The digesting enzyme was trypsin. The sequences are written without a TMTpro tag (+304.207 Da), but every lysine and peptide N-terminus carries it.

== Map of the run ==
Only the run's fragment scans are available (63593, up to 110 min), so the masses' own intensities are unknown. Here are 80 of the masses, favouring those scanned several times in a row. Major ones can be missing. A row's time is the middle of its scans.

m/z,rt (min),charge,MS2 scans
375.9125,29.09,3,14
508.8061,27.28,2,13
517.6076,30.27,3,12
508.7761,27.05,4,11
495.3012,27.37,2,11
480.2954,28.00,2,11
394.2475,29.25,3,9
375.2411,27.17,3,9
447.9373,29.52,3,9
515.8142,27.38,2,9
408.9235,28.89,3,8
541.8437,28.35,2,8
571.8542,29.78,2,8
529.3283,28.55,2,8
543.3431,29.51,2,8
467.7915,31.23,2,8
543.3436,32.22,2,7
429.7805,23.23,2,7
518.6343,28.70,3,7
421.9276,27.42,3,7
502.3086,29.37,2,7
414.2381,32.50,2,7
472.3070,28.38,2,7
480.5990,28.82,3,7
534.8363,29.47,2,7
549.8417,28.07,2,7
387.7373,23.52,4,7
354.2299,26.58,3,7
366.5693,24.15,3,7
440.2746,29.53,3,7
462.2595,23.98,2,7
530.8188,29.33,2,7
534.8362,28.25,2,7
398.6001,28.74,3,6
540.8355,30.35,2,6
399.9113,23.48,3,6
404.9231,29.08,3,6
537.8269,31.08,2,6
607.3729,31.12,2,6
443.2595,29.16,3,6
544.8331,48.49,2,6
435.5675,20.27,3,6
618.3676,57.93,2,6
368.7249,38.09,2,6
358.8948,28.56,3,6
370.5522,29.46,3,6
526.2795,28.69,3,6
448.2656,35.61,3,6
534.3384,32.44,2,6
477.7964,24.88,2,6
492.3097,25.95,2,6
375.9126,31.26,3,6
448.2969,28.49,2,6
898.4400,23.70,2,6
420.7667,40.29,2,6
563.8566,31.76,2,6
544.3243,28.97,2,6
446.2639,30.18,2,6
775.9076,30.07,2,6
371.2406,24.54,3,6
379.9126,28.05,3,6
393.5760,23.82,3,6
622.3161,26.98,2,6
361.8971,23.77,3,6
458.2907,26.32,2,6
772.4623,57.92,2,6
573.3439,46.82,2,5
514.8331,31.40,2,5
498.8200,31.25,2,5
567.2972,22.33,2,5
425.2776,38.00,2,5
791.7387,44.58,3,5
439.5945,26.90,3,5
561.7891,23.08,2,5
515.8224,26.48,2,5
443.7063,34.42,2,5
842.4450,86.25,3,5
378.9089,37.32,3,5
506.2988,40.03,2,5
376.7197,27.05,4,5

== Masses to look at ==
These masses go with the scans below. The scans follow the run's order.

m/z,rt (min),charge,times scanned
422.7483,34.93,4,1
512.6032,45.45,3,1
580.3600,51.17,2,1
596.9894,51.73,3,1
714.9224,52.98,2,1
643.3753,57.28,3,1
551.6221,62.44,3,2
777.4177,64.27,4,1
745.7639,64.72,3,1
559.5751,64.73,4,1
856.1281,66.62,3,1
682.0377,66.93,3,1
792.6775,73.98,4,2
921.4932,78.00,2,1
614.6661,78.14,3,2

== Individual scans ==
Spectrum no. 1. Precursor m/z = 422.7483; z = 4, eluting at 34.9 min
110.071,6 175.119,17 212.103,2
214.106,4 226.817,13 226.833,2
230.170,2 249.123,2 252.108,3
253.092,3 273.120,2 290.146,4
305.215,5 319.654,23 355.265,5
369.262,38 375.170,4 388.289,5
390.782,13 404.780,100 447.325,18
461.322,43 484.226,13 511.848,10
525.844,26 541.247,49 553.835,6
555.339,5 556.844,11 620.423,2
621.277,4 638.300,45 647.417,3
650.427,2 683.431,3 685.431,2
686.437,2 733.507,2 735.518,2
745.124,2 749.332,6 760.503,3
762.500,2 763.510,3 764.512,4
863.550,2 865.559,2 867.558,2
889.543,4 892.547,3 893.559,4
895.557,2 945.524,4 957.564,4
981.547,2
First choice: KALEPGGHDR, very strong, 99%
Assigned peaks: 175.119: y1 | 290.146: y2 | 214.106: y3 2+ | 484.226: y4 | 541.247: y5 | 638.300: y6 | 319.654: y6 2+ | 369.262: b1 2+ | 404.780: b2 2+ | 461.322: b3 2+ | 525.844: b4 2+ | 273.120: y2-NH3 | 621.277: y6-NH3 | 749.332: y7-H2O | 375.170: y7-H2O 2+ | 212.103: PGG internal | 252.108: GGH internal | 253.092: HD internal | 110.071: imm H | 305.215: cleaved tag

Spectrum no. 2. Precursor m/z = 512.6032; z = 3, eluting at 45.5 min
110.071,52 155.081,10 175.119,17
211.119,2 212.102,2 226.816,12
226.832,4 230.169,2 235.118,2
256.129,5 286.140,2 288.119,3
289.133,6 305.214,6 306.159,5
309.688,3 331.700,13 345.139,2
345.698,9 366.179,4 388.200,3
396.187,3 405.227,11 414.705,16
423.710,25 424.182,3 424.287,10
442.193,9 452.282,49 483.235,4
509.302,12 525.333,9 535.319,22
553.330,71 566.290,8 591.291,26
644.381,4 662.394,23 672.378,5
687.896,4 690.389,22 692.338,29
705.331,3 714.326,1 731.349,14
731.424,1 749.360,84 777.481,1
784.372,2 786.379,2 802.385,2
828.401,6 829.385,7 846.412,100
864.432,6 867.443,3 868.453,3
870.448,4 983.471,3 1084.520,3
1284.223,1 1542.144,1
First choice: FTHPGTGEVMR, very strong, 99%
Assigned peaks: 175.119: y1 | 306.159: y2 | 405.227: y3 | 591.291: y5 | 692.338: y6 | 749.360: y7 | 846.412: y8 | 423.710: y8 2+ | 983.471: y9 | 1084.520: y10 | 452.282: b1 | 553.330: b2 | 690.389: b3 | 345.698: b3 2+ | 566.290: b8 2+ | 289.133: y2-NH3 | 388.200: y3-NH3 | 731.349: y7-H2O | 366.179: y7-H2O 2+ | 828.401: y8-H2O | 829.385: y8-NH3 | 414.705: y8-H2O 2+ | 483.235: y9-H2O 2+ | 535.319: b2-H2O | 672.378: b3-H2O | 424.287: a1 | 525.333: a2 | 662.394: a3 | 155.081: PG internal | 235.118: HP internal | 256.129: PGT internal | 286.140: GEV internal | 288.119: TGE internal | 345.139: GTGE internal | 442.193: PGTGE internal | 110.071: imm H | 305.214: cleaved tag

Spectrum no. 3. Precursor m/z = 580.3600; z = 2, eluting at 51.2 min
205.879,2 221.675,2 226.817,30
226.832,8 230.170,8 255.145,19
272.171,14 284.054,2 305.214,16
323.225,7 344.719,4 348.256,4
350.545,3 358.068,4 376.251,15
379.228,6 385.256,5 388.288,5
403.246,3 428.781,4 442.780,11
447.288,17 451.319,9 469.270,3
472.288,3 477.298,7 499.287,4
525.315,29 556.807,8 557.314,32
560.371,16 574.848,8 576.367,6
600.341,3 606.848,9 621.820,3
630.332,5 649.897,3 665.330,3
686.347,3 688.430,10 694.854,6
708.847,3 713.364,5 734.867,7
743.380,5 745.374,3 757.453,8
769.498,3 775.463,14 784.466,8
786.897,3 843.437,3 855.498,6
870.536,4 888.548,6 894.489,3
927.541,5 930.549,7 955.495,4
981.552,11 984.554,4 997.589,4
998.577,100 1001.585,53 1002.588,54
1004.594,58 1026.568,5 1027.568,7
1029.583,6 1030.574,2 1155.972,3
First choice: AAIQSLPR, weak, 50% / AALQSIPR, weak, 50%
Leucine and isoleucine cannot be told apart here.
Assigned peaks (best match): 272.171: y2 | 385.256: y3 | 472.288: y4 | 600.341: y5 | 784.466: y7 | 376.251: b1 | 447.288: b2 | 560.371: b3 | 688.430: b4 | 775.463: b5 | 888.548: b6 | 255.145: y2-NH3 | 757.453: b5-H2O | 870.536: b6-H2O | 348.256: a1 | 305.214: cleaved tag

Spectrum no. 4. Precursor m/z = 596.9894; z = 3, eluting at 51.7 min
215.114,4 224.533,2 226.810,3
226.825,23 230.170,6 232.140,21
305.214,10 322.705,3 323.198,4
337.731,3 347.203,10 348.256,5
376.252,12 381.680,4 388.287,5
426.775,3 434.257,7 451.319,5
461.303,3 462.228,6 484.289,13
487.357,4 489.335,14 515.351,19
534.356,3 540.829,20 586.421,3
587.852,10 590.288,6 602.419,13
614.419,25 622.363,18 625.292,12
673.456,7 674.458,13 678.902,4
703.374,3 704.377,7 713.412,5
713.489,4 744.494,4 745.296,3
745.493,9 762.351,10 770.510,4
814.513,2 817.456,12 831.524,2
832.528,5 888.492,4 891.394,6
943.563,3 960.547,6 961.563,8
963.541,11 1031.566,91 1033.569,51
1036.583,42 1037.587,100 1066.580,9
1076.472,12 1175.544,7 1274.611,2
First choice: no peptide assigned
Several fragments fit a peptide of similar m/z: ALIAASEGR (2+), giving 232.140: y2 | 489.335: b2 | 590.288: y6 | 602.419: b3 | 673.456: b4 | 703.374: y7 | 744.494: b5 | 831.524: b6

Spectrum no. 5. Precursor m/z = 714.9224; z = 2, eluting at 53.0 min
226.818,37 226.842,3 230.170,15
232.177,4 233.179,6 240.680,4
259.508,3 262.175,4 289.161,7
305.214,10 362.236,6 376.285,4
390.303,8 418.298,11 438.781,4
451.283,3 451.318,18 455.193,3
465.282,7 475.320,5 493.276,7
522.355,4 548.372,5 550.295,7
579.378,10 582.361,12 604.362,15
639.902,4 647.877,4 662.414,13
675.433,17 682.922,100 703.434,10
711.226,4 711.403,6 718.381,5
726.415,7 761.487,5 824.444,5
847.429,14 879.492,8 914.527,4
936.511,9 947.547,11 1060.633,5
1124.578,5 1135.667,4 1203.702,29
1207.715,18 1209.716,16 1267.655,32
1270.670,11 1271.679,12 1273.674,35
First choice: LGEVM[Oxidation]GAK, very strong, 99%
Assigned peaks: 451.318: y1 | 522.355: y2 | 579.378: y3 | 726.415: y4 | 418.298: b1 | 475.320: b2 | 604.362: b3 | 703.434: b4 | 662.414: y4-CH4SO | 761.487: y5-CH4SO | 936.511: y6-H2O | 947.547: y7-CH4SO | 914.527: b7-CH4SO | 390.303: a1 | 675.433: a4 | 682.922: precursor-CH4SO 2+ | 305.214: cleaved tag
Looks chimeric with: GMGPAEMK (2+), giving 493.276: b2 | 550.295: b3 | 582.361: y2 | 711.403: y3 | 847.429: b6 | 879.492: y5

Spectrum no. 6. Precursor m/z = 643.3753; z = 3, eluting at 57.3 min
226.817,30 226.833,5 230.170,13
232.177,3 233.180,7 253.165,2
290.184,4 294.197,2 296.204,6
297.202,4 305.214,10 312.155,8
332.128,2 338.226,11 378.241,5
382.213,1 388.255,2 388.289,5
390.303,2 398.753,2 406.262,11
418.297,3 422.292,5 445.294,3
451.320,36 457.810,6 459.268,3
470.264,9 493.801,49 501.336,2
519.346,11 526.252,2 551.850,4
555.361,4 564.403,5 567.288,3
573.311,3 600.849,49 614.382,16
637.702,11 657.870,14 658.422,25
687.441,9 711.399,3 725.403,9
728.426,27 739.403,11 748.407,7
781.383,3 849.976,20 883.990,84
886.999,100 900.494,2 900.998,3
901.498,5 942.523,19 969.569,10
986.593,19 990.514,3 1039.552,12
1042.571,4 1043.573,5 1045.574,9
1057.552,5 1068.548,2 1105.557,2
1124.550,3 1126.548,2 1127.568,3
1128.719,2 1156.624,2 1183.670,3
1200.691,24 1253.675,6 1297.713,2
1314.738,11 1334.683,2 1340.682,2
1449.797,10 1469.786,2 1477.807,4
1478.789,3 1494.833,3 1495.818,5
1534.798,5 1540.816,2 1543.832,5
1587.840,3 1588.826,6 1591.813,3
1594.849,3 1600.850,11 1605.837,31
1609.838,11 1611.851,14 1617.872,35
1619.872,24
First choice: TIRPVDVDNYK, very strong, 99%
Assigned peaks: 451.320: y1 | 614.382: y2 | 728.426: y3 | 942.523: y5 | 1057.552: y6 | 1156.624: y7 | 1253.675: y8 | 406.262: b1 | 519.346: b2 | 338.226: b3 2+ | 986.593: b6 | 493.801: b6 2+ | 1200.691: b8 | 600.849: b8 2+ | 1314.738: b9 | 657.870: b9 2+ | 1477.807: b10 | 739.403: b10 2+ | 711.399: y3-NH3 | 501.336: b2-H2O | 658.422: b3-NH3 | 378.241: b4-NH3 2+ | 969.569: b6-NH3 | 1183.670: b8-NH3 | 1297.713: b9-NH3 | 1449.797: a10 | 637.702: precursor-NH3 3+ | 312.155: PVD internal | 526.252: PVDVD internal | 305.214: cleaved tag

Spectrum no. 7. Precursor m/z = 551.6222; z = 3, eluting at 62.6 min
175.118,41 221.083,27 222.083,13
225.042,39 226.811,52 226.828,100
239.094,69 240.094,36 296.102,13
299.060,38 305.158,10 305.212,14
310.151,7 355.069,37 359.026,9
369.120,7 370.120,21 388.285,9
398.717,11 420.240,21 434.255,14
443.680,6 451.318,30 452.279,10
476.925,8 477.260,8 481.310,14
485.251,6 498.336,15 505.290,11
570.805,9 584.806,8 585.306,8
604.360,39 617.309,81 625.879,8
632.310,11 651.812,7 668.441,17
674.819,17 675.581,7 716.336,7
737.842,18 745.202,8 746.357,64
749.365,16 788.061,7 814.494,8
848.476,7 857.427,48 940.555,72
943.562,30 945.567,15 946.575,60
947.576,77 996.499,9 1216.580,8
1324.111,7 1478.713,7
First choice: unassigned

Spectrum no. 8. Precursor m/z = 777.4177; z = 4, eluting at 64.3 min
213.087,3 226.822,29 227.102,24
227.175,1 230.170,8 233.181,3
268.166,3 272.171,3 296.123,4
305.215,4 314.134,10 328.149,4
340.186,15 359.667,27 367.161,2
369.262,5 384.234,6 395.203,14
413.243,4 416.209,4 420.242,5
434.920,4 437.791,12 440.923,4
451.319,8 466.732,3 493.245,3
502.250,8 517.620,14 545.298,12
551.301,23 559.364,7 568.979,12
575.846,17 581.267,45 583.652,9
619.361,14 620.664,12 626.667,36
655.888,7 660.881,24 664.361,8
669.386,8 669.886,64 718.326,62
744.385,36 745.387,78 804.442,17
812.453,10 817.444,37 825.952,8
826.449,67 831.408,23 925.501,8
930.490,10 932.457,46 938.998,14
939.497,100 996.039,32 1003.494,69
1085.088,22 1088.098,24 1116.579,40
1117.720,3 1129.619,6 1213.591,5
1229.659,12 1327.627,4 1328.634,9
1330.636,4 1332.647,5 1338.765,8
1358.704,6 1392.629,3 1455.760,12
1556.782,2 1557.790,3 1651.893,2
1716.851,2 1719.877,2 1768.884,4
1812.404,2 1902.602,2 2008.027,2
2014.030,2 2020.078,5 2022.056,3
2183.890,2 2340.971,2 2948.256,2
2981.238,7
First choice: KHFESTPDTPEIIATIHGEGYR, very strong, 99%
Assigned peaks: 395.203: y3 | 581.267: y5 | 718.326: y6 | 359.667: y6 2+ | 831.408: y7 | 416.209: y7 2+ | 932.457: y8 | 466.732: y8 2+ | 1003.494: y9 | 502.250: y9 2+ | 1116.579: y10 | 1229.659: y11 | 1358.704: y12 | 1455.760: y13 | 1768.884: y16 | 369.262: b1 2+ | 437.791: b2 2+ | 575.846: b4 2+ | 384.234: b4 3+ | 619.361: b5 2+ | 413.243: b5 3+ | 1338.765: b6 | 669.886: b6 2+ | 517.620: b8 3+ | 1651.893: b9 | 826.449: b9 2+ | 551.301: b9 3+ | 583.652: b10 3+ | 939.497: b11 2+ | 626.667: b11 3+ | 996.039: b12 2+ | 664.361: b12 3+ | 1088.098: b14 2+ | 493.245: y9-H2O 2+ | 660.881: b6-H2O 2+ | 817.444: b9-H2O 2+ | 930.490: b11-H2O 2+ | 1129.619: b15-H2O 2+ | 213.087: PD internal | 227.102: PE internal | 227.175: II internal | 296.123: TPD-H2O internal | 314.134: TPD internal | 328.149: TPE internal | 340.186: PEI internal | 305.215: cleaved tag

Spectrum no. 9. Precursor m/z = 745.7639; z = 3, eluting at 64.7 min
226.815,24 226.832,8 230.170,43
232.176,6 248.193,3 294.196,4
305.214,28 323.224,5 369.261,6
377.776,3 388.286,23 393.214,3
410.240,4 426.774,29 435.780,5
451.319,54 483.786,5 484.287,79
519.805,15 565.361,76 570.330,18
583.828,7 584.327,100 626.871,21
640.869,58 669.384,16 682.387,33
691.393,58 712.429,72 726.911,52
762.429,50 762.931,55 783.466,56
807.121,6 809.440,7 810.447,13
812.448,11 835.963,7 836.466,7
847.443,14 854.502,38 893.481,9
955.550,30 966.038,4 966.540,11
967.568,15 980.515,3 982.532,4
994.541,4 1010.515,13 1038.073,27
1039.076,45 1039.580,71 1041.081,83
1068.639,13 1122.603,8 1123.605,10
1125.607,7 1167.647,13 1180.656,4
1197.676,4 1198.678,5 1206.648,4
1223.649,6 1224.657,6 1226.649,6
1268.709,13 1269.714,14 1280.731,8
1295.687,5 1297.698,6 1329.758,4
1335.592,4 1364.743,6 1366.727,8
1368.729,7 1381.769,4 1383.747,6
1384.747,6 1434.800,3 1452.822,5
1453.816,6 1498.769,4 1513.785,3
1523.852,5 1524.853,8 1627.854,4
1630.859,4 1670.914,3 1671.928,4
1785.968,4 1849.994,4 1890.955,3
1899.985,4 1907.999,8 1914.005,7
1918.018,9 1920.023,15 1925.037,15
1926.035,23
First choice: KDDAELTAAFNK, very strong, 99%
Assigned peaks: 451.319: y1 | 565.361: y2 | 712.429: y3 | 783.466: y4 | 854.502: y5 | 955.550: y6 | 1068.639: y7 | 1197.676: y8 | 1268.709: y9 | 1383.747: y10 | 1498.769: y11 | 369.261: b1 2+ | 426.774: b2 2+ | 967.568: b3 | 484.287: b3 2+ | 519.805: b4 2+ | 1167.647: b5 | 584.327: b5 2+ | 1280.731: b6 | 640.869: b6 2+ | 1381.769: b7 | 691.393: b7 2+ | 1452.822: b8 | 726.911: b8 2+ | 1523.852: b9 | 762.429: b9 2+ | 1670.914: b10 | 835.963: b10 2+ | 1180.656: y8-NH3 | 1364.743: b7-NH3 | 682.387: b7-H2O 2+ | 1434.800: b8-H2O | 305.214: cleaved tag | 762.931: b9 2+ isotope | 836.466: b10 2+ isotope | 1198.678: y8 isotope | 1269.714: y9 isotope | 1384.747: y10 isotope | 1453.816: b8 isotope | 1524.853: b9 isotope | 1671.928: b10 isotope

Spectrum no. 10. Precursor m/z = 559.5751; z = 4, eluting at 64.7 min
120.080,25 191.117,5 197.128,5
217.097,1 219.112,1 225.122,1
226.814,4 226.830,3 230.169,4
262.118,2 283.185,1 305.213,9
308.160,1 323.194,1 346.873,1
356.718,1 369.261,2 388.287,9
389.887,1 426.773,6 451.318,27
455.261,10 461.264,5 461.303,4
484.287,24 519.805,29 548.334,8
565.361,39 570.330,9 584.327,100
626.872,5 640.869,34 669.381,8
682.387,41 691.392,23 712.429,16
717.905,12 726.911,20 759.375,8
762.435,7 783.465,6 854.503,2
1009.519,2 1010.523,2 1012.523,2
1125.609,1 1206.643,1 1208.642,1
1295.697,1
Same neutral mass as scan 9, in a different charge state and at about the same time. The peaks in common include scan 9's b7 2+, b8 2+, b9 2+, y1, y2, y3, y4 and y5.
First choice: KDDAELTAAFNK, very strong, 99%
Assigned peaks: 451.318: y1 | 565.361: y2 | 283.185: y2 2+ | 712.429: y3 | 356.718: y3 2+ | 783.465: y4 | 854.503: y5 | 369.261: b1 2+ | 426.773: b2 2+ | 484.287: b3 2+ | 519.805: b4 2+ | 584.327: b5 2+ | 640.869: b6 2+ | 691.392: b7 2+ | 726.911: b8 2+ | 762.435: b9 2+ | 548.334: y2-NH3 | 682.387: b7-H2O 2+ | 717.905: b8-H2O 2+ | 191.117: AF-CO internal | 219.112: AF internal | 262.118: FN internal | 120.080: imm F | 305.213: cleaved tag

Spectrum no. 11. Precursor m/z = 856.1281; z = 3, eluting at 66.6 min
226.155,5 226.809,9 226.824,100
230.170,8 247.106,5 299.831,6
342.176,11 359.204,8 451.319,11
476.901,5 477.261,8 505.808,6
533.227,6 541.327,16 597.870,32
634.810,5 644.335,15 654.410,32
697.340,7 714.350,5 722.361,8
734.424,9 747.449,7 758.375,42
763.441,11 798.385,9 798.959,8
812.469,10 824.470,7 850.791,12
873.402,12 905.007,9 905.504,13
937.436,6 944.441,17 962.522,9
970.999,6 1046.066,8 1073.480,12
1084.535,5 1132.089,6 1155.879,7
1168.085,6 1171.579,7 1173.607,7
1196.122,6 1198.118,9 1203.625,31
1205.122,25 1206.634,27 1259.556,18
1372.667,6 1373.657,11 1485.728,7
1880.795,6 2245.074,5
First choice: GDKTALLWEADNPSTPSR, very strong, 99%
Assigned peaks: 359.204: y3 | 644.335: y6 | 758.375: y7 | 873.402: y8 | 944.441: y9 | 1073.480: y10 | 1259.556: y11 | 1485.728: y13 | 477.261: b2 | 505.808: b4 2+ | 541.327: b5 2+ | 597.870: b6 2+ | 654.410: b7 2+ | 747.449: b8 2+ | 905.007: b11 2+ | 342.176: y3-NH3 | 905.504: b11 2+ isotope

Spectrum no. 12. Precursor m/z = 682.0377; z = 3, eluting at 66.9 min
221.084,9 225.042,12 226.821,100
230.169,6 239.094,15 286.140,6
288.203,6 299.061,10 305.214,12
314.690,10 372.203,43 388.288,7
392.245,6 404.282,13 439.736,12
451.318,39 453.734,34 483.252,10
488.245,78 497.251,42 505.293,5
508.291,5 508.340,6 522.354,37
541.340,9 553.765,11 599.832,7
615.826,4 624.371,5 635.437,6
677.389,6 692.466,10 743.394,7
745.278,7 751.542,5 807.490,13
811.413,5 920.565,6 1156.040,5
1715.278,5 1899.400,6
First choice: VHSDYSMIDGLAK, very strong, 99%
Assigned peaks: 451.318: y1 | 522.354: y2 | 635.437: y3 | 692.466: y4 | 807.490: y5 | 920.565: y6 | 404.282: b1 | 541.340: b2 | 314.690: b3 2+ | 743.394: b4 | 372.203: b4 2+ | 453.734: b5 2+ | 497.251: b6 2+ | 488.245: b6-H2O 2+ | 553.765: b7-H2O 2+ | 286.140: IDG internal | 305.214: cleaved tag

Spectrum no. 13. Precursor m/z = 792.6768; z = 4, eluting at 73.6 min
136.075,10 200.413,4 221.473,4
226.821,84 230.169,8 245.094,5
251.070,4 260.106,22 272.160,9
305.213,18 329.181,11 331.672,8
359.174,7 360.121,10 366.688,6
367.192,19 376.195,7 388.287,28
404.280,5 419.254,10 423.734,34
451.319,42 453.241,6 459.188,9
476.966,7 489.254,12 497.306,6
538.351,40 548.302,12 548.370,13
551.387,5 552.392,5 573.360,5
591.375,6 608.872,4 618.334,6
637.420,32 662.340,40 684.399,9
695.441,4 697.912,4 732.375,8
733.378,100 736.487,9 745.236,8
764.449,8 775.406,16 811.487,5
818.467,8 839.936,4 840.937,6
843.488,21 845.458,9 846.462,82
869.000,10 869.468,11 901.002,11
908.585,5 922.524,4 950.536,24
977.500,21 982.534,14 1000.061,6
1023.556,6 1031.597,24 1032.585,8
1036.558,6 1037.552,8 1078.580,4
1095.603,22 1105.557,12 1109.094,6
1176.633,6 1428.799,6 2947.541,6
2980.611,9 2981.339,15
First choice: NAGDAIMQVYDGTKPM[Oxidation]DVVSK, very strong, 99%
Assigned peaks: 451.319: y1 | 538.351: y2 | 637.420: y3 | 736.487: y4 | 1095.603: y7 | 548.302: y7 2+ | 764.449: y8 2+ | 843.488: y10 2+ | 901.002: y11 2+ | 982.534: y12 2+ | 419.254: b1 | 662.340: b4 | 733.378: b5 | 846.462: b6 | 977.500: b7 | 1105.557: b8 | 1031.597: y7-CH4SO | 1078.580: y7-NH3 | 811.487: y10-CH4SO 2+ | 869.000: y11-CH4SO 2+ | 950.536: y12-CH4SO 2+ | 1023.556: y13-NH3 2+ | 818.467: a6 | 245.094: PM[Oxidation] internal | 260.106: MQ internal | 359.174: MQV internal | 360.121: PM[Oxidation]D internal | 459.188: PM[Oxidation]DV internal | 591.375: GTK internal | 136.075: imm Y | 305.213: cleaved tag

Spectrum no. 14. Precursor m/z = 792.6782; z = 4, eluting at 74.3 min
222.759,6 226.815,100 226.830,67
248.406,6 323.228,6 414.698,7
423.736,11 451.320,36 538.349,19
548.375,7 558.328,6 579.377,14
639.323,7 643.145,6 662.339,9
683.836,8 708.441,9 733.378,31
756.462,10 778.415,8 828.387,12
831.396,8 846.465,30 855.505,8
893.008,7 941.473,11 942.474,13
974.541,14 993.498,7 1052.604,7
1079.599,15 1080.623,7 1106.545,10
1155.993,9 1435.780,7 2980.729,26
The same precursor as scan 13. A modification may sit on another residue here, which would move the fragments between the two sites. The peaks in common include scan 13's b4, b5, b6, y1 and y2.
First choice: NAGDAIM[Oxidation]QVYDGTKPMDVVSK, very strong, 99%
Assigned peaks: 451.320: y1 | 538.349: y2 | 1079.599: y7 | 756.462: y8 2+ | 893.008: y11 2+ | 974.541: y12 2+ | 662.339: b4 | 733.378: b5 | 846.465: b6 | 993.498: b7

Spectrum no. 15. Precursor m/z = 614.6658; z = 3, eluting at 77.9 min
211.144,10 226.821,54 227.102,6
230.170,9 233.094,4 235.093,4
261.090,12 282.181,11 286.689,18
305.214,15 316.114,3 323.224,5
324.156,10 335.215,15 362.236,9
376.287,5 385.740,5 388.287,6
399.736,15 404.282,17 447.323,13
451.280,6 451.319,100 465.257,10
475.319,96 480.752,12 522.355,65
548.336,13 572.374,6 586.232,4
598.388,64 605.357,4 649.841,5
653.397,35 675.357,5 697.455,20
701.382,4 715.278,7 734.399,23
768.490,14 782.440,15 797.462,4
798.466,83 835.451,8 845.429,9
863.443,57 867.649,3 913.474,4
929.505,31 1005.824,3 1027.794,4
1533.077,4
First choice: GLPPEMMEMAK, very strong, 99%
Assigned peaks: 451.319: y1 | 522.355: y2 | 653.397: y3 | 782.440: y4 | 913.474: y5 | 362.236: b1 | 475.319: b2 | 572.374: b3 | 798.466: b5 | 929.505: b6 | 447.323: a2 | 211.144: LP internal | 227.102: PE internal | 233.094: EM-CO internal | 261.090: EM internal | 324.156: PPE internal | 586.232: PPEMM internal | 715.278: PPEMME internal | 305.214: cleaved tag

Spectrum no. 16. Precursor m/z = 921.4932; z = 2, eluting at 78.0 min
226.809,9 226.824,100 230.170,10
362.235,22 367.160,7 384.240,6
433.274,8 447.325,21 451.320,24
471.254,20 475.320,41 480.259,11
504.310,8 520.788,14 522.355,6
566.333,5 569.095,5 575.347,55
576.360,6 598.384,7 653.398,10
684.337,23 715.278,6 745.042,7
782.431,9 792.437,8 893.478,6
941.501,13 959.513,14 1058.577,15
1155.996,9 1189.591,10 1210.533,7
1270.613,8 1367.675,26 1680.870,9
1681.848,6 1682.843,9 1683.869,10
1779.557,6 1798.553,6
The same neutral mass as scan 15, in a different charge state and at about the same time. The peaks in common include that scan's b1, b2, y1, y2 and y3.
First choice: GLPPEMMEMAK, very strong, 99%
Assigned peaks: 451.320: y1 | 522.355: y2 | 653.398: y3 | 1270.613: y8 | 1367.675: y9 | 684.337: y9 2+ | 362.235: b1 | 475.320: b2 | 1189.591: b8 | 447.325: a2 | 715.278: PPEMME internal

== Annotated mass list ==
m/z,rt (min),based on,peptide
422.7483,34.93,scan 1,KALEPGGHDR
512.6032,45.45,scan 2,FTHPGTGEVMR
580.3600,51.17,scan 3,AAIQSLPR (I or L uncertain)
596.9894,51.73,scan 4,unassigned
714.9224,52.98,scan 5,LGEVM[Oxidation]GAK
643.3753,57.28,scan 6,TIRPVDVDNYK
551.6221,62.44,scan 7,unassigned
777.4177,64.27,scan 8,KHFESTPDTPEIIATIHGEGYR
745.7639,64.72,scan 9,KDDAELTAAFNK
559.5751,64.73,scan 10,KDDAELTAAFNK
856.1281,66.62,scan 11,GDKTALLWEADNPSTPSR
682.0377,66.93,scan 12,VHSDYSMIDGLAK
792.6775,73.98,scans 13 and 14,NAGDAIMQVYDGTKPM[Oxidation]DVVSK
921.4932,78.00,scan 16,GLPPEMMEMAK
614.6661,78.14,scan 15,GLPPEMMEMAK